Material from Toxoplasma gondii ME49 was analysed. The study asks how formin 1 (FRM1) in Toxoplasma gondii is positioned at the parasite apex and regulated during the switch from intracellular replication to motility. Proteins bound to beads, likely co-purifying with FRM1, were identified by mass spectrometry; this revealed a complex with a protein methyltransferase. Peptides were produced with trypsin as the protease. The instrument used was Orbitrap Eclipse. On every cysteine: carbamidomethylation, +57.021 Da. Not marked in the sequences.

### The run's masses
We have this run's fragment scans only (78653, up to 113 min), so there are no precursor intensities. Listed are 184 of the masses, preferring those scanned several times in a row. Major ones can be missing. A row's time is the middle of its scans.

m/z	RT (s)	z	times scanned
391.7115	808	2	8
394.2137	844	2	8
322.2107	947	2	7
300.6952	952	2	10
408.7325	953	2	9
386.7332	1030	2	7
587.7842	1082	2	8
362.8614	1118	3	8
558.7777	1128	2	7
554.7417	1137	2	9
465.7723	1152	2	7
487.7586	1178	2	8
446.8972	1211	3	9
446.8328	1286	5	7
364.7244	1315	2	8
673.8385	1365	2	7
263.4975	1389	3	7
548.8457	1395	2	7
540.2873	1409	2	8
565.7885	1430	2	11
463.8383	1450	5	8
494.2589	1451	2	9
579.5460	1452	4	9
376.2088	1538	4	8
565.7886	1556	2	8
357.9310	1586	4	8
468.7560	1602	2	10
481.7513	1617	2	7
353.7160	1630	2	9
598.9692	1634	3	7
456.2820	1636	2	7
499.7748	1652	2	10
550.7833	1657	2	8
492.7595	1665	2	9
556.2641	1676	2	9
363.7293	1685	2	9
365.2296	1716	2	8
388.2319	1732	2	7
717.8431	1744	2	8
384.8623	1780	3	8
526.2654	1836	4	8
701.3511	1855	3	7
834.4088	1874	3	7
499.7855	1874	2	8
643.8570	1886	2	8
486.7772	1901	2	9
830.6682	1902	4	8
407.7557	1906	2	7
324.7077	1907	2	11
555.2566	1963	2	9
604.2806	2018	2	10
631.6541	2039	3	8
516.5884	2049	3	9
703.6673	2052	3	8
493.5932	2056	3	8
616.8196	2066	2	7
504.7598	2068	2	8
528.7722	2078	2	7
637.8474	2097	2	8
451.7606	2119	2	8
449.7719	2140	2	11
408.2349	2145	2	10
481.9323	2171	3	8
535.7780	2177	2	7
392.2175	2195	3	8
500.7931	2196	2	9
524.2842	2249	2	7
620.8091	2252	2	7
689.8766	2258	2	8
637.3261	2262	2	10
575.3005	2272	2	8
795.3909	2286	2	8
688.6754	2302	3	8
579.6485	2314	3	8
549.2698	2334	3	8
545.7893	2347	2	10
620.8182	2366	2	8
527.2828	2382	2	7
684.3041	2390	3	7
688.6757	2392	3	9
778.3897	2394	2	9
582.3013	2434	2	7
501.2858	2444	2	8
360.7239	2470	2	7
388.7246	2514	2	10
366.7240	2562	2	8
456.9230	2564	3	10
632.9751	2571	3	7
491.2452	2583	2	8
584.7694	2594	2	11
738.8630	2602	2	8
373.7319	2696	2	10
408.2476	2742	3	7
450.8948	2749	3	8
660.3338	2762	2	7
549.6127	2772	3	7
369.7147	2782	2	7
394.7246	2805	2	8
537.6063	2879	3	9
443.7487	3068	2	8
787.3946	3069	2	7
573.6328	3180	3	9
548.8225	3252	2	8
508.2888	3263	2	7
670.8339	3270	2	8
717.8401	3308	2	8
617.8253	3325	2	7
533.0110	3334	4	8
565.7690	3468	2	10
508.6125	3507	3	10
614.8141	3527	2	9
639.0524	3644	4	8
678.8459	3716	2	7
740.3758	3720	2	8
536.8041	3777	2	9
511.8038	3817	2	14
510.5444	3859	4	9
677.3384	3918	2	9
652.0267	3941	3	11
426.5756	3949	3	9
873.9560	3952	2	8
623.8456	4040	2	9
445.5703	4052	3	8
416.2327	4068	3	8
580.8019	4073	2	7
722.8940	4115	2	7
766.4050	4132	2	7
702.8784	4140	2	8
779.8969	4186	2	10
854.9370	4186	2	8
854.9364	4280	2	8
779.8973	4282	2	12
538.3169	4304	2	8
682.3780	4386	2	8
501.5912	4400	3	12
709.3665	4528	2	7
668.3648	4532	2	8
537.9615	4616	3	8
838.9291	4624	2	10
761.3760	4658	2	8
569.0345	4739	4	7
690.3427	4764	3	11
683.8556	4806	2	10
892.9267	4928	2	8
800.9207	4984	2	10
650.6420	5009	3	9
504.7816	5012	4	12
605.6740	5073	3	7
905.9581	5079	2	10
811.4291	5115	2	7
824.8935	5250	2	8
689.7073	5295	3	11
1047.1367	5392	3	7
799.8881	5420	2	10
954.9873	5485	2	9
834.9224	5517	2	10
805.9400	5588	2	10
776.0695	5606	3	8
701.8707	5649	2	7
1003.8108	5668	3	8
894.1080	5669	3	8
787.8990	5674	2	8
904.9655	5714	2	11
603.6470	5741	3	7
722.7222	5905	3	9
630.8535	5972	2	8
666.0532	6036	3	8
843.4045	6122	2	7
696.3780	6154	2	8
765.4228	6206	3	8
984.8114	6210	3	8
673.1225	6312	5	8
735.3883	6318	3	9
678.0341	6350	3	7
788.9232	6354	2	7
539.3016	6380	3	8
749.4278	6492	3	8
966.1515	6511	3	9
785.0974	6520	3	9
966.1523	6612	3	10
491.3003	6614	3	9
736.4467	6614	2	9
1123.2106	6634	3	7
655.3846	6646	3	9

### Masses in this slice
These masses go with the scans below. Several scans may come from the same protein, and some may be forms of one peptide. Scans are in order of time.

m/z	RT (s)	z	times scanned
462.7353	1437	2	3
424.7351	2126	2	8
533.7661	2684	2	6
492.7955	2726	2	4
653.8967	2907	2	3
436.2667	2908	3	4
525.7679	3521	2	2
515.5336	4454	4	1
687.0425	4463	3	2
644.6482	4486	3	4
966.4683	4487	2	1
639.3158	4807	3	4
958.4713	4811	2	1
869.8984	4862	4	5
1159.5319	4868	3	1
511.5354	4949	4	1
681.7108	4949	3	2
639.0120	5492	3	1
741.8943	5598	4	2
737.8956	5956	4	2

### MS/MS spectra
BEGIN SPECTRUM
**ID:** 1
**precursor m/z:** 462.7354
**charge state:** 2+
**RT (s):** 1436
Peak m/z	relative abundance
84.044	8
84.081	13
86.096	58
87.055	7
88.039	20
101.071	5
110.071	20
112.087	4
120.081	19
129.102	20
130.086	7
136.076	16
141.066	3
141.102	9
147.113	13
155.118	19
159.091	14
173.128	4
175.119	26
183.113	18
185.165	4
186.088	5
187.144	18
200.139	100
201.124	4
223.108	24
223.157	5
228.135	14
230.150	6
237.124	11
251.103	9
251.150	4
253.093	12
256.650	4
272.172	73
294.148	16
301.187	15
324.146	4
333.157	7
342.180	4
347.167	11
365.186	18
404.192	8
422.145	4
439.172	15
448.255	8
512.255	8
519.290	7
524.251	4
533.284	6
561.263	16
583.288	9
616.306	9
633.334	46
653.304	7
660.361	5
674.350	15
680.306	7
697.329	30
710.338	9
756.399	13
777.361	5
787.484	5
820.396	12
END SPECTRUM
Best hit: NINAFAM(+15.99)K
Match confidence: confident
Matched peaks: 147.11: y(1)+ | 294.15: y(2)+ | 365.19: y(3)+ | 512.26: y(4)+ | 583.29: y(5)+ | 697.33: y(6)+ | 228.14: b(2)+ | 342.18: b(3)+ | 129.10: y(1)-H2O+ | 130.09: y(1)-NH3+ | 230.15: y(2)-CH4SO+ | 301.19: y(3)-CH4SO+ | 448.26: y(4)-CH4SO+ | 519.29: y(5)-CH4SO+ | 633.33: y(6)-CH4SO+ | 680.31: y(6)-NH3+ | 87.06: a(1)+ | 200.14: a(2)+ | 333.16: internal NAF | 404.19: internal NAFA | 84.08: K-NH3 immonium | 86.10: L/I immonium | 120.08: F immonium

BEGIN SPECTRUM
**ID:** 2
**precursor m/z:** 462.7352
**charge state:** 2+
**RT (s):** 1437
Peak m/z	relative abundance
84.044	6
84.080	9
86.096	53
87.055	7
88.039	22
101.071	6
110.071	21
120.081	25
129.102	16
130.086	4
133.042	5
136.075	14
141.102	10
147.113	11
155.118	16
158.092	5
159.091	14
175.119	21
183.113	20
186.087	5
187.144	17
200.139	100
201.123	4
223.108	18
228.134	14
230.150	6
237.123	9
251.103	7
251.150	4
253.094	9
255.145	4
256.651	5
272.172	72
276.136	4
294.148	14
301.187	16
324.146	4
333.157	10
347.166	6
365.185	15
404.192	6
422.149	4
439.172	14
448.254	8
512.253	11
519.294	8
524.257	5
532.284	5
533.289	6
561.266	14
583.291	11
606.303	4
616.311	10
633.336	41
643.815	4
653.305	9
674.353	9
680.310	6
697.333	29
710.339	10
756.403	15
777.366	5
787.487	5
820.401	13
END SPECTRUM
The same precursor as scan 1 and at about the same time. The peaks in common include that scan's b(2)+, y(1)+, y(2)+, y(3)+, y(4)+, y(5)+ and y(6)+.
Best hit: NINAFAM(+15.99)K
Match confidence: confident
Matched peaks: 147.11: y(1)+ | 294.15: y(2)+ | 365.19: y(3)+ | 512.25: y(4)+ | 583.29: y(5)+ | 697.33: y(6)+ | 228.13: b(2)+ | 129.10: y(1)-H2O+ | 130.09: y(1)-NH3+ | 230.15: y(2)-CH4SO+ | 276.14: y(2)-H2O+ | 301.19: y(3)-CH4SO+ | 448.25: y(4)-CH4SO+ | 519.29: y(5)-CH4SO+ | 633.34: y(6)-CH4SO+ | 680.31: y(6)-NH3+ | 87.06: a(1)+ | 200.14: a(2)+ | 333.16: internal NAF | 404.19: internal NAFA | 84.08: K-NH3 immonium | 86.10: L/I immonium | 120.08: F immonium

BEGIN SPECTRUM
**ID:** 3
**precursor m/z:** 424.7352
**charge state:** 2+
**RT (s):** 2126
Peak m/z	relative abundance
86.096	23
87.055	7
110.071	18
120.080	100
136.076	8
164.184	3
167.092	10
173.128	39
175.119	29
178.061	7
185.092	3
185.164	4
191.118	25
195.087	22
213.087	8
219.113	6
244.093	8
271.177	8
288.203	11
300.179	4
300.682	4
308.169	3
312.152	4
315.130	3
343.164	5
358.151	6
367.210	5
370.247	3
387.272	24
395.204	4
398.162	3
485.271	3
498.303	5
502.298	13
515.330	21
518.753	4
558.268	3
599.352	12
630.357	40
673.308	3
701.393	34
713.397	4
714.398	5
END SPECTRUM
Best hit: FADQVLR
Match confidence: confident
Matched peaks: 175.12: y(1)+ | 288.20: y(2)+ | 387.27: y(3)+ | 515.33: y(4)+ | 630.36: y(5)+ | 701.39: y(6)+ | 219.11: b(2)+ | 271.18: y(2)-NH3+ | 370.25: y(3)-NH3+ | 498.30: y(4)-NH3+ | 191.12: a(2)+ | 244.09: internal DQ | 315.13: internal ADQ | 86.10: L/I immonium | 120.08: F immonium

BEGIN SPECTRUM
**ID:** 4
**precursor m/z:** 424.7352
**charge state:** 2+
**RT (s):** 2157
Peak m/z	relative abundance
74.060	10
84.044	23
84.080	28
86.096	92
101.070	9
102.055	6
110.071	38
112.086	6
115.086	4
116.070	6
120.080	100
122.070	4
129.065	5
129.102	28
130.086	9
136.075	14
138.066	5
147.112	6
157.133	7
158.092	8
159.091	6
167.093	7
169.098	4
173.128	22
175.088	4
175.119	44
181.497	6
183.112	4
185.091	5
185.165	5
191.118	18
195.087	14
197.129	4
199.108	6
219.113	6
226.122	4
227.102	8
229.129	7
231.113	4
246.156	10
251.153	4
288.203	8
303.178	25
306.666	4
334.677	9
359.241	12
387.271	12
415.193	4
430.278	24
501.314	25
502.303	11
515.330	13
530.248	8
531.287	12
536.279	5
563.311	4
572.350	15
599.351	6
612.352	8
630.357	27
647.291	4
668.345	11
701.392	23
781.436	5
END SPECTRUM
Same precursor as scan 3. Recurring here: that scan's b(2)+, y(1)+, y(2)+, y(3)+, y(4)+, y(5)+ and y(6)+.
Best hit: FADQVLR
Match confidence: confident
Matched peaks: 175.12: y(1)+ | 288.20: y(2)+ | 387.27: y(3)+ | 515.33: y(4)+ | 630.36: y(5)+ | 701.39: y(6)+ | 219.11: b(2)+ | 158.09: y(1)-NH3+ | 612.35: y(5)-H2O+ | 191.12: a(2)+ | 84.04: Q-NH3 immonium | 86.10: L/I immonium | 101.07: Q immonium | 112.09: R-NH3 immonium | 120.08: F immonium

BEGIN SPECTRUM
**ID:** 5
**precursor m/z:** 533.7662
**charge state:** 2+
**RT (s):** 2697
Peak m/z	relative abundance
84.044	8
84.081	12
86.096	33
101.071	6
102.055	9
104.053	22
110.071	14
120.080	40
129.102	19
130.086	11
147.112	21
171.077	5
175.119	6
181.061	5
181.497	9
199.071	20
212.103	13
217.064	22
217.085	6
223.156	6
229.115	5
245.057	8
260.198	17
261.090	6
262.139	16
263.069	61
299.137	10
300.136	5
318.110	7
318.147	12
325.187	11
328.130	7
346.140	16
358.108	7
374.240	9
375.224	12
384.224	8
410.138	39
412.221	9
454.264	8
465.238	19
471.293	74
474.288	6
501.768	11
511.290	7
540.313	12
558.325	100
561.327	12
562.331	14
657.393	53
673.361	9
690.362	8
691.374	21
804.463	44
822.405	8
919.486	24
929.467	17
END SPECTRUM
Best hit: M(+15.99)DFVSPNLK
Match confidence: confident
Matched peaks: 147.11: y(1)+ | 260.20: y(2)+ | 374.24: y(3)+ | 471.29: y(4)+ | 558.33: y(5)+ | 657.39: y(6)+ | 804.46: y(7)+ | 919.49: y(8)+ | 263.07: b(2)+ | 410.14: b(3)+ | 129.10: y(1)-H2O+ | 130.09: y(1)-NH3+ | 454.26: y(4)-NH3+ | 540.31: y(5)-H2O+ | 199.07: b(2)-CH4SO+ | 245.06: b(2)-H2O+ | 346.14: b(3)-CH4SO+ | 501.77: precursor-CH4SO++ | 212.10: internal PN | 299.14: internal SPN | 325.19: internal PNL | 412.22: internal SPNL | 84.08: K-NH3 immonium | 86.10: L/I immonium | 104.05: M immonium | 120.08: F immonium

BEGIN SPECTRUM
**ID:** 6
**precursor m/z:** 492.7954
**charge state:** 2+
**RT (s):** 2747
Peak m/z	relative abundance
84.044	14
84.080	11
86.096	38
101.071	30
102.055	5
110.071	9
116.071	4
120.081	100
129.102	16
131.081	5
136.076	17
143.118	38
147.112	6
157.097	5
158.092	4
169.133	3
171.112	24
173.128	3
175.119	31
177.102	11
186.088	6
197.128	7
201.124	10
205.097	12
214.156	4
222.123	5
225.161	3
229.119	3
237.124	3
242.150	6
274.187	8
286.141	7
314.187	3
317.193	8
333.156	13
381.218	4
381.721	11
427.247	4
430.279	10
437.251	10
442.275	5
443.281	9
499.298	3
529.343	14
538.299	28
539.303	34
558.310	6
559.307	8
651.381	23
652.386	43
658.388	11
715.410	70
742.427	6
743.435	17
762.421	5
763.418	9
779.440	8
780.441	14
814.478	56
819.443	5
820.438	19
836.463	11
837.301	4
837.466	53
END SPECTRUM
Best hit: AVVGEVLAAR
Match confidence: confident
Matched peaks: 175.12: y(1)+ | 317.19: y(3)+ | 430.28: y(4)+ | 529.34: y(5)+ | 658.39: y(6)+ | 715.41: y(7)+ | 814.48: y(8)+ | 171.11: b(2)+ | 158.09: y(1)-NH3+ | 143.12: a(2)+ | 286.14: internal VGE | 84.04: E-H2O immonium | 86.10: L/I immonium | 102.06: E immonium

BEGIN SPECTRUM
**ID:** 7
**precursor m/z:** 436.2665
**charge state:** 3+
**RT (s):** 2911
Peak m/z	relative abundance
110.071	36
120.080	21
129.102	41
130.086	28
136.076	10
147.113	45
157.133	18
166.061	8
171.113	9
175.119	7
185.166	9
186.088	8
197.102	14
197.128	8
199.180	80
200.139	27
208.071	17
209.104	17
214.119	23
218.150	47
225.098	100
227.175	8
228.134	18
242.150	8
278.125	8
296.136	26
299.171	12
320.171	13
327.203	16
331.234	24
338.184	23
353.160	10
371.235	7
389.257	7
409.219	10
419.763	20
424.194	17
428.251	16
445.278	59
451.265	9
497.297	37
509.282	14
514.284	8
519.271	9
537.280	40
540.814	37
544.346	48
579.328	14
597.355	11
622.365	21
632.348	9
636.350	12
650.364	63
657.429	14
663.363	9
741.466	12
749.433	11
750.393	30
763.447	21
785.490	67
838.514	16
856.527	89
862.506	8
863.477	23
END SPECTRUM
Best hit: LISHAGALVNLAK
Match confidence: confident
Matched peaks: 147.11: y(1)+ | 218.15: y(2)+ | 331.23: y(3)+ | 445.28: y(4)+ | 544.35: y(5)+ | 657.43: y(6)+ | 785.49: y(8)+ | 856.53: y(9)+ | 497.30: y(10)++ | 540.81: y(11)++ | 597.36: y(12)++ | 227.18: b(2)+ | 451.27: b(4)+ | 579.33: b(6)+ | 650.36: b(7)+ | 763.45: b(8)+ | 862.51: b(9)+ | 129.10: y(1)-H2O+ | 130.09: y(1)-NH3+ | 200.14: y(2)-H2O+ | 428.25: y(4)-NH3+ | 632.35: b(7)-H2O+ | 199.18: a(2)+ | 622.37: a(7)+ | 197.10: internal SH-CO | 209.10: internal HA | 214.12: internal VN | 225.10: internal SH | 228.13: internal NL | 242.15: internal GAL | 278.13: internal SHA-H2O | 296.14: internal SHA | 299.17: internal NLA | 320.17: internal ISH-H2O | 327.20: internal LVN | 338.18: internal ISH | 353.16: internal SHAG | 409.22: internal ISHA | 110.07: H immonium

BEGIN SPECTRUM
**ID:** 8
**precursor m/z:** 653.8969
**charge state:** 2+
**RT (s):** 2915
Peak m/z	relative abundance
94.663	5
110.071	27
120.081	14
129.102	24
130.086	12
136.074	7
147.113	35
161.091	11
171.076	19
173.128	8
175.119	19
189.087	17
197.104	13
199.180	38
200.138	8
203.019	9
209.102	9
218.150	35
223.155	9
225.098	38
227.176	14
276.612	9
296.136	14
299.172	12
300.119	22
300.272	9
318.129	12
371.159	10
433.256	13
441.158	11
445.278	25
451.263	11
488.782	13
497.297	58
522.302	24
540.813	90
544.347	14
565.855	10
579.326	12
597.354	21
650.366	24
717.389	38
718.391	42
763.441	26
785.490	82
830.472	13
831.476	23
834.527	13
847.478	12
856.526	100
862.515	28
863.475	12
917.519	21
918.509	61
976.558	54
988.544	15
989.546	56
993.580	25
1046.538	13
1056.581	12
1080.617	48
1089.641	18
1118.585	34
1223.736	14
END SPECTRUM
Same neutral mass as scan 7, at another charge and at about the same time. Recurring here: scan 7's y(2)+, y(4)+, y(5)+, y(8)+, y(9)+, y(10)++, y(11)++ and y(12)++.
Best hit: LISHAGALVNLAK
Match confidence: confident
Matched peaks: 147.11: y(1)+ | 218.15: y(2)+ | 445.28: y(4)+ | 544.35: y(5)+ | 785.49: y(8)+ | 856.53: y(9)+ | 993.58: y(10)+ | 497.30: y(10)++ | 1080.62: y(11)+ | 540.81: y(11)++ | 597.35: y(12)++ | 227.18: b(2)+ | 451.26: b(4)+ | 522.30: b(5)+ | 579.33: b(6)+ | 650.37: b(7)+ | 763.44: b(8)+ | 862.52: b(9)+ | 976.56: b(10)+ | 488.78: b(10)++ | 1089.64: b(11)+ | 129.10: y(1)-H2O+ | 130.09: y(1)-NH3+ | 200.14: y(2)-H2O+ | 433.26: b(4)-H2O+ | 199.18: a(2)+ | 197.10: internal SH-CO | 209.10: internal HA | 225.10: internal SH | 296.14: internal SHA | 299.17: internal NLA | 110.07: H immonium

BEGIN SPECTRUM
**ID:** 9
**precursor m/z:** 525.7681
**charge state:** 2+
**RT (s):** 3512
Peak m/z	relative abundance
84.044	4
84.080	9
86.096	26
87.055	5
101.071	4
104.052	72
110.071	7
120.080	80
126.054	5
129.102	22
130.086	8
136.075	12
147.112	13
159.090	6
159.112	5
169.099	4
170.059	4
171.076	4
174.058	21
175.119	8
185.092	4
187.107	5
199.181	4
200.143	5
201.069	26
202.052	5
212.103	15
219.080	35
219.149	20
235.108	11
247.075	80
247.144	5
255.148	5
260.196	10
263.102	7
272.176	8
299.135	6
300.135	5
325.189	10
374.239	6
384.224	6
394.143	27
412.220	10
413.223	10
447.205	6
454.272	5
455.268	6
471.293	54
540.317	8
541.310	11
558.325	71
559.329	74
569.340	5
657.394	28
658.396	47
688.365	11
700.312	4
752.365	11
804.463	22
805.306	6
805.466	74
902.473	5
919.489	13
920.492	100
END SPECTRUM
Against scan 5, this peptide measures about 16.00 Da lighter. Recurring here: scan 5's y(1)+, y(2)+, y(3)+, y(4)+, y(5)+, y(6)+, y(7)+ and y(8)+. Moved by the same mass: that scan's b(2)+ to 247.08, b(3)+ to 394.14.
Best hit: MDFVSPNLK
Match confidence: confident
Matched peaks: 147.11: y(1)+ | 260.20: y(2)+ | 374.24: y(3)+ | 471.29: y(4)+ | 558.33: y(5)+ | 657.39: y(6)+ | 804.46: y(7)+ | 919.49: y(8)+ | 247.08: b(2)+ | 394.14: b(3)+ | 129.10: y(1)-H2O+ | 130.09: y(1)-NH3+ | 540.32: y(5)-H2O+ | 219.08: a(2)+ | 159.11: internal VS-CO | 169.10: internal VS-H2O | 185.09: internal SP | 187.11: internal VS | 212.10: internal PN | 219.15: internal FV-CO | 235.11: internal DF-CO | 247.14: internal FV | 263.10: internal DF | 299.14: internal SPN | 325.19: internal PNL | 412.22: internal SPNL | 84.08: K-NH3 immonium | 86.10: L/I immonium | 87.06: N immonium | 104.05: M immonium | 120.08: F immonium

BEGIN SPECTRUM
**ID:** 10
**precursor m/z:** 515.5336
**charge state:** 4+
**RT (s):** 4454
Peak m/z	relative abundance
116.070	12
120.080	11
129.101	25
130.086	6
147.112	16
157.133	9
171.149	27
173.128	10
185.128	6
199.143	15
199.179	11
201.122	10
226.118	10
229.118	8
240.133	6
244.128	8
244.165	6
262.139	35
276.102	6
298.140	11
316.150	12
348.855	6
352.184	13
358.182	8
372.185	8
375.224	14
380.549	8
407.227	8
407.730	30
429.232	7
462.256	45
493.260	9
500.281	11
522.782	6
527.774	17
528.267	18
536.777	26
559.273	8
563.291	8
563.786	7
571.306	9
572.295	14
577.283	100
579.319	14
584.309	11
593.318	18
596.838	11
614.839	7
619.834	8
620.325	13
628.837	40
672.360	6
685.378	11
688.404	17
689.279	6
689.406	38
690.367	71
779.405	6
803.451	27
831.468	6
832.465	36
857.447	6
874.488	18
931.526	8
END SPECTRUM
Best hit: KQDKPIM(+15.99)QSIALLDSLDK
Match confidence: confident
Matched peaks: 147.11: y(1)+ | 262.14: y(2)+ | 375.22: y(3)+ | 462.26: y(4)+ | 577.28: y(5)+ | 690.37: y(6)+ | 803.45: y(7)+ | 874.49: y(8)+ | 372.19: b(3)+ | 500.28: b(4)+ | 857.45: b(7)+ | 429.23: b(7)++ | 493.26: b(8)++ | 536.78: b(9)++ | 593.32: b(10)++ | 628.84: b(11)++ | 685.38: b(12)++ | 129.10: y(1)-H2O+ | 130.09: y(1)-NH3+ | 244.13: y(2)-H2O+ | 559.27: y(5)-H2O+ | 672.36: y(6)-H2O+ | 240.13: b(2)-NH3+ | 120.08: b(2)-H2O++ | 579.32: b(5)-H2O+ | 527.77: b(9)-H2O++ | 528.27: b(9)-NH3++ | 584.31: b(10)-H2O++ | 619.83: b(11)-H2O++ | 620.33: b(11)-NH3++ | 157.13: internal IA-CO | 173.13: internal SI-CO | 185.13: internal IA | 201.12: internal SI | 229.12: internal LD | 276.10: internal M(+15.99)Q | 298.14: internal LDS-H2O | 316.15: internal LDS | 358.18: internal PIM(+15.99)

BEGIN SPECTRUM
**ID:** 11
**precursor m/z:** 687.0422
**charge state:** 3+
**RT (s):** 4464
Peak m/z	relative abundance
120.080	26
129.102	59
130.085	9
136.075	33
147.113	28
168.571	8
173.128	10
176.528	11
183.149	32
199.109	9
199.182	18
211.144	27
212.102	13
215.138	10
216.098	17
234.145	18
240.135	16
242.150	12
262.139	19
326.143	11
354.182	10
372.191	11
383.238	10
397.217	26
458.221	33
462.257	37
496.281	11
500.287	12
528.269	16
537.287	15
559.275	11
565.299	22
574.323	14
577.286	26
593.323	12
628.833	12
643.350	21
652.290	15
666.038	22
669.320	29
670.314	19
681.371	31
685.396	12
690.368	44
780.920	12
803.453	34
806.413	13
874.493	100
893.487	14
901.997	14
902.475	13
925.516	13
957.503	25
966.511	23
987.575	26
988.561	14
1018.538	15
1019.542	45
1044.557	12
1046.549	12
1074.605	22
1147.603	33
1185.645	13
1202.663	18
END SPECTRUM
Same neutral mass as scan 10, in a different charge state and at about the same time. Recurring here: that scan's b(11)++, y(1)+, y(2)+, y(4)+, y(5)+, y(6)+, y(7)+ and y(8)+.
Best hit: KQDKPIM(+15.99)QSIALLDSLDK
Match confidence: confident
Matched peaks: 147.11: y(1)+ | 262.14: y(2)+ | 462.26: y(4)+ | 577.29: y(5)+ | 690.37: y(6)+ | 803.45: y(7)+ | 874.49: y(8)+ | 987.58: y(9)+ | 1074.61: y(10)+ | 1202.66: y(11)+ | 902.00: y(16)++ | 372.19: b(3)+ | 500.29: b(4)+ | 1185.65: b(10)+ | 593.32: b(10)++ | 628.83: b(11)++ | 129.10: y(1)-H2O+ | 130.09: y(1)-NH3+ | 559.28: y(5)-H2O+ | 957.50: y(17)-NH3++ | 240.14: b(2)-NH3+ | 120.08: b(2)-H2O++ | 354.18: b(3)-H2O+ | 528.27: b(9)-NH3++ | 681.37: precursor-NH3+++ | 183.15: internal PI-CO | 211.14: internal PI | 216.10: internal QS

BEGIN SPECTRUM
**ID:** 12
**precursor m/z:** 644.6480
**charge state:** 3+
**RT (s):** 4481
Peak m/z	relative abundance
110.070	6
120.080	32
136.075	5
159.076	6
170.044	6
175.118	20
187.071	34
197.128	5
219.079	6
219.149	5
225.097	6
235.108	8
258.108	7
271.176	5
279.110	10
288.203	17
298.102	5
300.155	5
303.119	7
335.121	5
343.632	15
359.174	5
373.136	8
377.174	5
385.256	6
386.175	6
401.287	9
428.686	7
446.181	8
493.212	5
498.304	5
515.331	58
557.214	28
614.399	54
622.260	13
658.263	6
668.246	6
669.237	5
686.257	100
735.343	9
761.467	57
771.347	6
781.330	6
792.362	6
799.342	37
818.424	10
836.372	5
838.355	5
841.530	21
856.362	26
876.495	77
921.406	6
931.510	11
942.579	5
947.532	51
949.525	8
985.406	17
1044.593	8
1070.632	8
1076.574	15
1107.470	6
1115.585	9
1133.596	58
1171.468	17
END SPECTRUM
Best hit: HSM(+15.99)GQEIGEADFVNIIR
Match confidence: confident
Matched peaks: 175.12: y(1)+ | 288.20: y(2)+ | 401.29: y(3)+ | 515.33: y(4)+ | 614.40: y(5)+ | 761.47: y(6)+ | 876.50: y(7)+ | 947.53: y(8)+ | 1076.57: y(9)+ | 1133.60: y(10)+ | 225.10: b(2)+ | 557.21: b(5)+ | 279.11: b(5)++ | 686.26: b(6)+ | 343.63: b(6)++ | 799.34: b(7)+ | 856.36: b(8)+ | 428.69: b(8)++ | 985.41: b(9)+ | 1171.47: b(11)+ | 271.18: y(2)-NH3+ | 498.30: y(4)-NH3+ | 1115.59: y(10)-H2O+ | 493.21: b(5)-CH4SO+ | 622.26: b(6)-CH4SO+ | 668.25: b(6)-H2O+ | 669.24: b(6)-NH3+ | 335.12: b(6)-NH3++ | 735.34: b(7)-CH4SO+ | 781.33: b(7)-H2O+ | 792.36: b(8)-CH4SO+ | 838.36: b(8)-H2O+ | 921.41: b(9)-CH4SO+ | 1107.47: b(11)-CH4SO+ | 658.26: a(6)+ | 771.35: a(7)+ | 159.08: internal GE-CO | 187.07: internal GE | 258.11: internal QE | 300.16: internal EIG | 373.14: internal GEAD | 110.07: H immonium | 120.08: F immonium

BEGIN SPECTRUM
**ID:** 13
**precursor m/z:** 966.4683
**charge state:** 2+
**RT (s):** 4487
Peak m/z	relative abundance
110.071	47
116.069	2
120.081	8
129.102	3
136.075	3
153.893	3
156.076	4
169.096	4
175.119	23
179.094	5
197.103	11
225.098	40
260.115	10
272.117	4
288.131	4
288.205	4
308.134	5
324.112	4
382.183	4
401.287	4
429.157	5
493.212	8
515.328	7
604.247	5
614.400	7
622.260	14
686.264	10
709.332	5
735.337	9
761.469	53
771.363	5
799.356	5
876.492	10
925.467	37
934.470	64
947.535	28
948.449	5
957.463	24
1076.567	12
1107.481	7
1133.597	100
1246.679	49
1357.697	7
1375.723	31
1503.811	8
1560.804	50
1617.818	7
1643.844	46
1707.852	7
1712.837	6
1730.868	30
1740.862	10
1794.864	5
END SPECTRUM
The same neutral mass as scan 12, at another charge and at about the same time. Shared peaks include that scan's y(3)+, y(4)+, y(5)+, y(6)+, y(7)+, y(8)+, y(9)+ and y(10)+.
Best hit: HSM(+15.99)GQEIGEADFVNIIR
Match confidence: confident
Matched peaks: 175.12: y(1)+ | 288.21: y(2)+ | 401.29: y(3)+ | 515.33: y(4)+ | 614.40: y(5)+ | 761.47: y(6)+ | 876.49: y(7)+ | 947.54: y(8)+ | 1076.57: y(9)+ | 1133.60: y(10)+ | 1246.68: y(11)+ | 1375.72: y(12)+ | 1560.80: y(14)+ | 1707.85: y(15)+ | 1794.86: y(16)+ | 225.10: b(2)+ | 429.16: b(4)+ | 686.26: b(6)+ | 493.21: b(9)++ | 1357.70: y(12)-H2O+ | 1643.84: y(15)-CH4SO+ | 1730.87: y(16)-CH4SO+ | 308.13: b(3)-CH4SO+ | 622.26: b(6)-CH4SO+ | 197.10: a(2)+ | 934.47: precursor-CH4SO++ | 957.46: precursor-H2O++ | 110.07: H immonium | 120.08: F immonium

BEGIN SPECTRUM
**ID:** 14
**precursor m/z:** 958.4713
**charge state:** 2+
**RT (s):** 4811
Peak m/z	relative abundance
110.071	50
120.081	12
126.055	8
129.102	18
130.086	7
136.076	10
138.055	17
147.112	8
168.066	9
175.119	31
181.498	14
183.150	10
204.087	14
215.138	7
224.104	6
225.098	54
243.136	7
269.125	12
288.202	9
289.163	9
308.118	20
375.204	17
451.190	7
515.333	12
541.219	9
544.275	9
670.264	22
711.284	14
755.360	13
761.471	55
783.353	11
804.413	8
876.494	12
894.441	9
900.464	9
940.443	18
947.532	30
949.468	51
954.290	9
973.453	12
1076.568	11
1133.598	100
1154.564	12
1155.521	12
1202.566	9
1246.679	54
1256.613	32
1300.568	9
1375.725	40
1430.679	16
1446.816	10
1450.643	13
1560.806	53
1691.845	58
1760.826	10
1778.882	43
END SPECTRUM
Relative to scan 13, the neutral mass is about 15.99 Da lighter. The peaks in common include that scan's y(6)+, y(7)+, y(8)+, y(9)+, y(10)+, y(11)+, y(12)+ and y(14)+. Shifted by that mass: scan 13's b(6)+ to 670.26, y(15)+ to 1691.85, y(16)+ to 1778.88.
Best hit: HSMGQEIGEADFVNIIR
Match confidence: confident
Matched peaks: 175.12: y(1)+ | 288.20: y(2)+ | 515.33: y(4)+ | 761.47: y(6)+ | 876.49: y(7)+ | 947.53: y(8)+ | 1076.57: y(9)+ | 1133.60: y(10)+ | 1246.68: y(11)+ | 1375.73: y(12)+ | 1560.81: y(14)+ | 1691.85: y(15)+ | 1778.88: y(16)+ | 225.10: b(2)+ | 541.22: b(5)+ | 670.26: b(6)+ | 783.35: b(7)+ | 949.47: precursor-H2O++ | 215.14: internal EI-CO | 243.14: internal EI | 110.07: H immonium | 120.08: F immonium

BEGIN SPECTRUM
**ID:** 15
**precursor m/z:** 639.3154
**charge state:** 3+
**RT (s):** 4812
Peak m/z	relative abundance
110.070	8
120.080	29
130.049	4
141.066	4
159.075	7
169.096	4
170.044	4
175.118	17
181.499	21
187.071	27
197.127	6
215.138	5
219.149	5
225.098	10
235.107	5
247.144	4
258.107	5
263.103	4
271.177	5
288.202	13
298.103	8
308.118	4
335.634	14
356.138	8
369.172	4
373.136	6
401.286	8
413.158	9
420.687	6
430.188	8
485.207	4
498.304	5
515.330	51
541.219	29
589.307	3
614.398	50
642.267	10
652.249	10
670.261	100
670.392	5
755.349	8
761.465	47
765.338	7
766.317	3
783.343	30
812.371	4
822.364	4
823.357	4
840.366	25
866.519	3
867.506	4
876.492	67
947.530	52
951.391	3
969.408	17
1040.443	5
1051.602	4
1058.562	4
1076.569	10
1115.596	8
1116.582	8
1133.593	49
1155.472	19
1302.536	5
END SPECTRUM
The same neutral mass as scan 14, at another charge and at about the same time. Shared peaks include that scan's y(1)+, y(2)+, y(4)+, y(6)+, y(7)+, y(8)+, y(9)+ and y(10)+.
Best hit: HSMGQEIGEADFVNIIR
Match confidence: confident
Matched peaks: 175.12: y(1)+ | 288.20: y(2)+ | 401.29: y(3)+ | 515.33: y(4)+ | 614.40: y(5)+ | 761.47: y(6)+ | 876.49: y(7)+ | 947.53: y(8)+ | 1076.57: y(9)+ | 1133.59: y(10)+ | 225.10: b(2)+ | 356.14: b(3)+ | 413.16: b(4)+ | 541.22: b(5)+ | 670.26: b(6)+ | 335.63: b(6)++ | 783.34: b(7)+ | 840.37: b(8)+ | 420.69: b(8)++ | 969.41: b(9)+ | 485.21: b(9)++ | 1040.44: b(10)+ | 1155.47: b(11)+ | 1302.54: b(12)+ | 271.18: y(2)-NH3+ | 498.30: y(4)-NH3+ | 1058.56: y(9)-H2O+ | 652.25: b(6)-H2O+ | 765.34: b(7)-H2O+ | 766.32: b(7)-NH3+ | 951.39: b(9)-H2O+ | 642.27: a(6)+ | 755.35: a(7)+ | 812.37: a(8)+ | 159.08: internal GE-CO | 187.07: internal GE | 219.15: internal FV-CO | 235.11: internal DF-CO | 247.14: internal FV | 258.11: internal QE | 263.10: internal DF | 373.14: internal GEAD | 110.07: H immonium | 120.08: F immonium

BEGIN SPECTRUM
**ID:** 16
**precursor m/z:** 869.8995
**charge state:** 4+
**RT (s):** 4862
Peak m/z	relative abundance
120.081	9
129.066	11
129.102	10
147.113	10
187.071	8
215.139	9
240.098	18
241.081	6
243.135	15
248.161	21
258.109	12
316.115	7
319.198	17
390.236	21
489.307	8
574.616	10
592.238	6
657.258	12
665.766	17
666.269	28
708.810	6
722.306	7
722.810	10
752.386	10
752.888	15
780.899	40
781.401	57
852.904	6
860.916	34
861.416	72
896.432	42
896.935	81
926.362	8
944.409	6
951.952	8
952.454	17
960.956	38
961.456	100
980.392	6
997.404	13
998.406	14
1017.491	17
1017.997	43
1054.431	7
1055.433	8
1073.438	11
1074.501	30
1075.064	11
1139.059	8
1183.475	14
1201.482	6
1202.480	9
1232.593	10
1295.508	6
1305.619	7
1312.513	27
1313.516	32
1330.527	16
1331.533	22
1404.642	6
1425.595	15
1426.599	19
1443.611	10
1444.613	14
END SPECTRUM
Best hit: EQFDEHTQGEELLEACGGSEEIRDEVVAATK
Match confidence: fairly confident
Matched peaks: 147.11: y(1)+ | 248.16: y(2)+ | 319.20: y(3)+ | 390.24: y(4)+ | 489.31: y(5)+ | 752.39: y(14)++ | 780.90: y(15)++ | 860.92: y(16)++ | 896.43: y(17)++ | 960.96: y(18)++ | 1017.49: y(19)++ | 258.11: b(2)+ | 1201.48: b(10)+ | 1330.53: b(11)+ | 665.77: b(11)++ | 1443.61: b(12)+ | 722.31: b(12)++ | 129.10: y(1)-H2O+ | 951.95: y(18)-H2O++ | 240.10: b(2)-H2O+ | 241.08: b(2)-NH3+ | 997.40: b(8)-H2O+ | 1054.43: b(9)-H2O+ | 1183.48: b(10)-H2O+ | 592.24: b(10)-H2O++ | 1312.51: b(11)-H2O+ | 657.26: b(11)-NH3++ | 1425.60: b(12)-H2O+ | 187.07: internal GE | 215.14: internal EL-CO | 243.14: internal EL | 316.12: internal GEE | 120.08: F immonium | 722.81: b(12)++ 13C | 752.89: y(14)++ 13C | 781.40: y(15)++ 13C | 896.94: y(17)++ 13C | 952.45: y(18)-H2O++ 13C | 998.41: b(8)-H2O+ 13C | 1055.43: b(9)-H2O+ 13C | 1202.48: b(10)+ 13C | 1313.52: b(11)-H2O+ 13C | 1331.53: b(11)+ 13C | 1426.60: b(12)-H2O+ 13C | 1444.61: b(12)+ 13C

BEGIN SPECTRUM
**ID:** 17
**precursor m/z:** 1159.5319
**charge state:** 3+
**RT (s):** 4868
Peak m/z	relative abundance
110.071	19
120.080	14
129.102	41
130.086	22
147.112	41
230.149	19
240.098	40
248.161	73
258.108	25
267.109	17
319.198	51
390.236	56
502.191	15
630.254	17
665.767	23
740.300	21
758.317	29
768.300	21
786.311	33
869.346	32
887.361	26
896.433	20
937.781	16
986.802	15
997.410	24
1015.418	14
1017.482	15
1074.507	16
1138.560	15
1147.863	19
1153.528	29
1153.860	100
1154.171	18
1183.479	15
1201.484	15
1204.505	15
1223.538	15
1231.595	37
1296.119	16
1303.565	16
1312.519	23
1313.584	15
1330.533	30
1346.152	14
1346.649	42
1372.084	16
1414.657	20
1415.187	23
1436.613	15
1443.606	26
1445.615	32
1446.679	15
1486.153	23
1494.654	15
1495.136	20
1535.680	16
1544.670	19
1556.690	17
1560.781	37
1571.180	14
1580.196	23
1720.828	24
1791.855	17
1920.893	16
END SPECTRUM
The same neutral mass as scan 16, at another charge and at about the same time. The peaks in common include that scan's b(11)++, b(12)+, y(1)+, y(2)+, y(3)+, y(4)+, y(17)++ and y(19)++.
Best hit: EQFDEHTQGEELLEACGGSEEIRDEVVAATK
Match confidence: confident
Matched peaks: 147.11: y(1)+ | 248.16: y(2)+ | 319.20: y(3)+ | 390.24: y(4)+ | 1560.78: y(15)+ | 1720.83: y(16)+ | 1791.86: y(17)+ | 896.43: y(17)++ | 1920.89: y(18)+ | 1017.48: y(19)++ | 1138.56: y(21)++ | 1231.60: y(23)++ | 1346.15: y(25)++ | 1414.66: y(26)++ | 258.11: b(2)+ | 786.31: b(6)+ | 887.36: b(7)+ | 1015.42: b(8)+ | 1201.48: b(10)+ | 1330.53: b(11)+ | 665.77: b(11)++ | 1443.61: b(12)+ | 1556.69: b(13)+ | 1494.65: b(26)++ | 129.10: y(1)-H2O+ | 130.09: y(1)-NH3+ | 230.15: y(2)-H2O+ | 240.10: b(2)-H2O+ | 502.19: b(4)-H2O+ | 768.30: b(6)-H2O+ | 869.35: b(7)-H2O+ | 997.41: b(8)-H2O+ | 1183.48: b(10)-H2O+ | 1312.52: b(11)-H2O+ | 1372.08: b(24)-NH3++ | 1436.61: b(25)-NH3++ | 1486.15: b(26)-NH3++ | 1535.68: b(27)-NH3++ | 1571.18: b(28)-NH3++ | 758.32: a(6)+ | 1153.53: precursor-H2O+++ | 1153.86: precursor-NH3+++ | 267.11: internal EH | 110.07: H immonium | 120.08: F immonium | 1346.65: y(25)++ 13C

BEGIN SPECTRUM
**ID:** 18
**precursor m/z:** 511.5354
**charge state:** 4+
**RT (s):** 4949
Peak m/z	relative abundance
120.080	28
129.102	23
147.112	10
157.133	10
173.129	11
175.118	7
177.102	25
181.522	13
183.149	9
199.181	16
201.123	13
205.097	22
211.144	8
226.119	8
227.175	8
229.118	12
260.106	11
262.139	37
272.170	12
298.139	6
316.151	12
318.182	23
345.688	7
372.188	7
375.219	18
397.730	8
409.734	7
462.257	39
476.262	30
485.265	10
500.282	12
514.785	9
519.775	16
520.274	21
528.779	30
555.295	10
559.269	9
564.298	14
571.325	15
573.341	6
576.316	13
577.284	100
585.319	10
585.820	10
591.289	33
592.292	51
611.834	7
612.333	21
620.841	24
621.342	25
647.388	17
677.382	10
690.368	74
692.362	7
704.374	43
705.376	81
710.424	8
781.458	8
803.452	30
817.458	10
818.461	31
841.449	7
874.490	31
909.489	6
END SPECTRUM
Relative to scan 11, the neutral mass is about 15.99 Da lighter. The peaks in common include that scan's b(4)+, y(1)+, y(2)+, y(4)+, y(5)+, y(6)+, y(7)+ and y(8)+. Shifted by that mass, divided by the ion's charge: scan 11's b(10)++ to 585.32, b(11)++ to 620.84.
Best hit: KQDKPIMQSIALLDSLDK
Match confidence: confident
Matched peaks: 147.11: y(1)+ | 262.14: y(2)+ | 462.26: y(4)+ | 577.28: y(5)+ | 690.37: y(6)+ | 345.69: y(6)++ | 803.45: y(7)+ | 874.49: y(8)+ | 372.19: b(3)+ | 500.28: b(4)+ | 710.42: b(6)+ | 485.27: b(8)++ | 528.78: b(9)++ | 585.32: b(10)++ | 620.84: b(11)++ | 677.38: b(12)++ | 129.10: y(1)-H2O+ | 559.27: y(5)-H2O+ | 120.08: b(2)-H2O++ | 476.26: b(8)-H2O++ | 519.78: b(9)-H2O++ | 576.32: b(10)-H2O++ | 611.83: b(11)-H2O++ | 612.33: b(11)-NH3++ | 173.13: internal SI-CO | 183.15: internal PI-CO | 199.18: internal LL-CO | 201.12: internal SI | 211.14: internal PI | 227.18: internal LL | 229.12: internal LD | 260.11: internal MQ | 298.14: internal LDS-H2O | 316.15: internal LDS | 520.27: b(9)-H2O++ 13C | 585.82: b(10)++ 13C | 621.34: b(11)++ 13C

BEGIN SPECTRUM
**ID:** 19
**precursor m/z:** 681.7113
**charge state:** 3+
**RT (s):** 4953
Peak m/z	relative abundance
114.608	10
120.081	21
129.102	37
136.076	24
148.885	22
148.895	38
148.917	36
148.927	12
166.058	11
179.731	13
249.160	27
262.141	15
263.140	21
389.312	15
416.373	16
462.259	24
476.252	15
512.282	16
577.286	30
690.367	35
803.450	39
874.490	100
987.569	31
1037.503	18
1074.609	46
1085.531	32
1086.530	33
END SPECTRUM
The same neutral mass as scan 18, in a different charge state and at about the same time. Shared peaks include that scan's y(2)+, y(4)+, y(5)+, y(6)+, y(7)+ and y(8)+.
Best hit: KQDKPIMQSIALLDSLDK
Match confidence: fairly confident
Matched peaks: 262.14: y(2)+ | 462.26: y(4)+ | 577.29: y(5)+ | 690.37: y(6)+ | 803.45: y(7)+ | 874.49: y(8)+ | 987.57: y(9)+ | 1074.61: y(10)+ | 129.10: y(1)-H2O+ | 120.08: b(2)-H2O++ | 476.25: b(8)-H2O++

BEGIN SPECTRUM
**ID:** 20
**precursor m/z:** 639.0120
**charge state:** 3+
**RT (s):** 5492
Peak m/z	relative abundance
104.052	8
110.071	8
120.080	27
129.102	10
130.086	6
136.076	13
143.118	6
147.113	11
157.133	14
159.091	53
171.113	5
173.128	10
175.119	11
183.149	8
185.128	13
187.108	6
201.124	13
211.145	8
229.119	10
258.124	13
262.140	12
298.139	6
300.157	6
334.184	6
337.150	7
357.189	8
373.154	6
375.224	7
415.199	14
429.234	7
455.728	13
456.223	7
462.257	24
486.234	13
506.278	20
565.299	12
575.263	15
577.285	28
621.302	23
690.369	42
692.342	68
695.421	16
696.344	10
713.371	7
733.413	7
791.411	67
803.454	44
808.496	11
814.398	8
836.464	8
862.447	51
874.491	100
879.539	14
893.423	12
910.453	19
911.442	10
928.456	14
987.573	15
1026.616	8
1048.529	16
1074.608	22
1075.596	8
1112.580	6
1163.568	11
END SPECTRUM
Compared with scan 19, this peptide measures about 128.10 Da lighter. The peaks in common include scan 19's y(2)+, y(4)+, y(5)+, y(6)+, y(7)+, y(8)+, y(9)+ and y(10)+.
Best hit: QDKPIMQSIALLDSLDK
Match confidence: confident
Matched peaks: 147.11: y(1)+ | 262.14: y(2)+ | 375.22: y(3)+ | 462.26: y(4)+ | 577.29: y(5)+ | 690.37: y(6)+ | 803.45: y(7)+ | 874.49: y(8)+ | 987.57: y(9)+ | 1074.61: y(10)+ | 713.37: b(6)+ | 357.19: b(6)++ | 928.46: b(8)+ | 1112.58: b(10)+ | 129.10: y(1)-H2O+ | 130.09: y(1)-NH3+ | 429.23: y(8)-NH3++ | 565.30: b(5)-NH3+ | 696.34: b(6)-NH3+ | 910.45: b(8)-H2O+ | 455.73: b(8)-H2O++ | 456.22: b(8)-NH3++ | 157.13: internal IA-CO | 173.13: internal SI-CO | 183.15: internal PI-CO | 185.13: internal IA | 201.12: internal SI | 211.15: internal PI | 104.05: M immonium
Probable co-eluting peptide: LDWAVADMLSR (2+), giving 175.12: y(1)+ | 229.12: b(2)+ | 415.20: b(3)+ | 486.23: b(4)+ | 506.28: y(4)+ | 621.30: y(5)+ | 692.34: y(6)+ | 791.41: y(7)+ | 862.45: y(8)+ | 1048.53: y(9)+

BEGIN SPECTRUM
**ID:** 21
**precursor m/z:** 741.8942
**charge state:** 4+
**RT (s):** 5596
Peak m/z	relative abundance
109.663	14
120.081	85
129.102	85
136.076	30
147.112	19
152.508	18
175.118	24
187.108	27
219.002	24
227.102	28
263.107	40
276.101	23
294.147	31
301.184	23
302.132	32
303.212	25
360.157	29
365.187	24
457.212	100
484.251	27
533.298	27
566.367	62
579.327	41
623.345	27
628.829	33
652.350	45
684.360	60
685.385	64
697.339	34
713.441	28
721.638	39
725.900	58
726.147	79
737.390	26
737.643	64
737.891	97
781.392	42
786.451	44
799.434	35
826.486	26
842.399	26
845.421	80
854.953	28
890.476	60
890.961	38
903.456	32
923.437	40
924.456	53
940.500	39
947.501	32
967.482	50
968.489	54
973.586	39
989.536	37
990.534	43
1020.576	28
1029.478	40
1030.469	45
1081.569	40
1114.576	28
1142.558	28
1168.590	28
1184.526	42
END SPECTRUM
Against scan 10, this peptide measures about 905.44 Da heavier. The peaks in common include that scan's b(11)++, b(12)++ and y(1)+.
Best hit: KQDKPIM(+15.99)QSIALLDSLDKNINAFAM(+15.99)K
Match confidence: fairly confident
Matched peaks: 147.11: y(1)+ | 294.15: y(2)+ | 365.19: y(3)+ | 697.34: y(6)+ | 924.46: y(8)+ | 684.36: y(12)++ | 854.95: y(15)++ | 890.48: y(16)++ | 990.53: y(18)++ | 903.46: y(24)+++ | 628.83: b(11)++ | 685.39: b(12)++ | 799.43: b(14)++ | 533.30: b(14)+++ | 129.10: y(1)-H2O+ | 120.08: b(2)-H2O++ | 579.33: b(5)-H2O+ | 968.49: b(8)-NH3+ | 484.25: b(8)-H2O++ | 1168.59: b(10)-NH3+ | 725.90: precursor-CH4SO++++ | 737.39: precursor-H2O++++ | 737.64: precursor-NH3++++ | 726.15: precursor-CH4SO++++ 13C | 737.89: precursor-NH3++++ 13C

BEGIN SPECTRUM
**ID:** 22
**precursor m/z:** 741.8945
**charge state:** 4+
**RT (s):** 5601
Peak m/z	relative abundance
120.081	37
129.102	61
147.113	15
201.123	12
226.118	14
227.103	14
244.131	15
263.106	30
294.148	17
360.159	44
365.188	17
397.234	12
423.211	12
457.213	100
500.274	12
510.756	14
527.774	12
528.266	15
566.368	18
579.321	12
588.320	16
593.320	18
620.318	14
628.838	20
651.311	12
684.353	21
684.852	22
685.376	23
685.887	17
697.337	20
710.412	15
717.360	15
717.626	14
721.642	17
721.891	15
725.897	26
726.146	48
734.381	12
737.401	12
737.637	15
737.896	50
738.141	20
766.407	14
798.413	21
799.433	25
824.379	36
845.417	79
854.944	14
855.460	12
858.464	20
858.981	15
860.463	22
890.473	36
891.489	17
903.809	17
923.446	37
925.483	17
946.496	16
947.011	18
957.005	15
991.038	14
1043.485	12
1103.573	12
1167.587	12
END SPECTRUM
Same precursor as scan 21 and at about the same time. Shared peaks include scan 21's b(14)++, y(1)+, y(2)+, y(3)+, y(6)+, y(12)++, y(15)++ and y(16)++.
Best hit: KQDKPIM(+15.99)QSIALLDSLDKNINAFAM(+15.99)K
Match confidence: confident
Matched peaks: 147.11: y(1)+ | 294.15: y(2)+ | 365.19: y(3)+ | 697.34: y(6)+ | 1167.59: y(10)+ | 684.35: y(12)++ | 798.41: y(14)++ | 854.94: y(15)++ | 890.47: y(16)++ | 947.01: y(17)++ | 500.27: b(4)+ | 710.41: b(6)+ | 593.32: b(10)++ | 628.84: b(11)++ | 685.38: b(12)++ | 799.43: b(14)++ | 957.01: b(17)++ | 129.10: y(1)-H2O+ | 860.46: y(8)-CH4SO+ | 766.41: y(14)-CH4SO++ | 858.46: y(16)-CH4SO++ | 120.08: b(2)-H2O++ | 579.32: b(5)-H2O+ | 527.77: b(9)-H2O++ | 528.27: b(9)-NH3++ | 620.32: b(11)-NH3++ | 725.90: precursor-CH4SO++++ | 737.40: precursor-H2O++++ | 737.64: precursor-NH3++++ | 684.85: y(12)++ 13C | 726.15: precursor-CH4SO++++ 13C
Probable co-eluting peptide: FGFQMNVVPPPPQAEQPPPM(+15.99) (3+), giving 263.11: y(2)+ | 360.16: y(3)+ | 457.21: y(4)+ | 824.38: b(7)+ | 923.45: b(8)+

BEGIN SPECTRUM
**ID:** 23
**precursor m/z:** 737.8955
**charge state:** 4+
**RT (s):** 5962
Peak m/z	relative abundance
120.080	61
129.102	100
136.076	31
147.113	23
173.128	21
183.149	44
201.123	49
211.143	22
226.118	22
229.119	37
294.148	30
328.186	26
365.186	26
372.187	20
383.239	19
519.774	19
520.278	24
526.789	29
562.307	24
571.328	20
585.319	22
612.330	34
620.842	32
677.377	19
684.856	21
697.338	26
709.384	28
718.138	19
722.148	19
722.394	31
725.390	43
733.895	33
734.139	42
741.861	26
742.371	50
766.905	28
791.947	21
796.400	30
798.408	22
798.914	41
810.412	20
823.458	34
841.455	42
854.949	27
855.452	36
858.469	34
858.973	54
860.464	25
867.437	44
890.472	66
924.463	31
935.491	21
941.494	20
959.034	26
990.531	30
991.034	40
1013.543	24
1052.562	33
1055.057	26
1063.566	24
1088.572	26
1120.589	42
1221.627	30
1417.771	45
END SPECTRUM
Relative to scan 21, the neutral mass is about 15.99 Da lighter. Shared peaks include scan 21's y(1)+, y(2)+, y(3)+, y(6)+, y(8)+, y(15)++, y(16)++ and y(18)++. Shifted by that mass, divided by the ion's charge: scan 21's b(11)++ to 620.84, b(12)++ to 677.38.
Best hit: KQDKPIMQSIALLDSLDKNINAFAM(+15.99)K
Match confidence: confident
Matched peaks: 147.11: y(1)+ | 294.15: y(2)+ | 365.19: y(3)+ | 697.34: y(6)+ | 810.41: y(7)+ | 924.46: y(8)+ | 1052.56: y(9)+ | 526.79: y(9)++ | 741.86: y(13)++ | 798.41: y(14)++ | 854.95: y(15)++ | 890.47: y(16)++ | 990.53: y(18)++ | 372.19: b(3)+ | 841.46: b(7)+ | 585.32: b(10)++ | 620.84: b(11)++ | 677.38: b(12)++ | 129.10: y(1)-H2O+ | 860.46: y(8)-CH4SO+ | 858.47: y(16)-CH4SO++ | 120.08: b(2)-H2O++ | 823.46: b(7)-H2O+ | 519.77: b(9)-H2O++ | 612.33: b(11)-NH3++ | 520.28: b(9)-H2O++ 13C | 798.91: y(14)++ 13C | 855.45: y(15)++ 13C | 858.97: y(16)-CH4SO++ 13C | 991.03: y(18)++ 13C

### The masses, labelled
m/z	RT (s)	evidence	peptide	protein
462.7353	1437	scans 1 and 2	NINAFAM(+15.99)K	Nucleolar protein 56 (A0A125YGZ7)
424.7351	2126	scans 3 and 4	FADQVLR	Nucleolar protein 56 (A0A125YGZ7)
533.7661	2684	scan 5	M(+15.99)DFVSPNLK	Nucleolar protein 56 (A0A125YGZ7)
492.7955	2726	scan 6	AVVGEVLAAR	Nucleolar protein 56 (A0A125YGZ7)
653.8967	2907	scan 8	LISHAGALVNLAK	Nucleolar protein 56 (A0A125YGZ7)
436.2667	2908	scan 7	LISHAGALVNLAK	Nucleolar protein 56 (A0A125YGZ7)
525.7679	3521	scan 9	MDFVSPNLK	Nucleolar protein 56 (A0A125YGZ7)
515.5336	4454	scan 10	KQDKPIM(+15.99)QSIALLDSLDK	Nucleolar protein 56 (A0A125YGZ7)
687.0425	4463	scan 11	KQDKPIM(+15.99)QSIALLDSLDK	Nucleolar protein 56 (A0A125YGZ7)
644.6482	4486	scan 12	HSM(+15.99)GQEIGEADFVNIIR	Nucleolar protein 56 (A0A125YGZ7)
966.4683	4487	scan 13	HSM(+15.99)GQEIGEADFVNIIR	Nucleolar protein 56 (A0A125YGZ7)
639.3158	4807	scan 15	HSMGQEIGEADFVNIIR	Nucleolar protein 56 (A0A125YGZ7)
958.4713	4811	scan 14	HSMGQEIGEADFVNIIR	Nucleolar protein 56 (A0A125YGZ7)
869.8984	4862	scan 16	EQFDEHTQGEELLEACGGSEEIRDEVVAATK	Nucleolar protein 56 (A0A125YGZ7)
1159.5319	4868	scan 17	EQFDEHTQGEELLEACGGSEEIRDEVVAATK	Nucleolar protein 56 (A0A125YGZ7)
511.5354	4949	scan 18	KQDKPIMQSIALLDSLDK	Nucleolar protein 56 (A0A125YGZ7)
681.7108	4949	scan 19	KQDKPIMQSIALLDSLDK	Nucleolar protein 56 (A0A125YGZ7)
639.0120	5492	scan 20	QDKPIMQSIALLDSLDK	Nucleolar protein 56 (A0A125YGZ7)
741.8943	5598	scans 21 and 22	KQDKPIM(+15.99)QSIALLDSLDKNINAFAM(+15.99)K	Nucleolar protein 56 (A0A125YGZ7)
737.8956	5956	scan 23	KQDKPIMQSIALLDSLDKNINAFAM(+15.99)K	Nucleolar protein 56 (A0A125YGZ7)

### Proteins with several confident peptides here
- Scans 1, 2, 3, 4, 5, 6, 7, 8, 9, 10, 11, 12, 13, 14, 15, 16, 17, 18, 19, 20, 21, 22 and 23: 10 peptides of Nucleolar protein 56 (TGME49_247470, A0A125YGZ7). These scans cover residues 179-204, 237-291 and 307-338 of its 536 residues.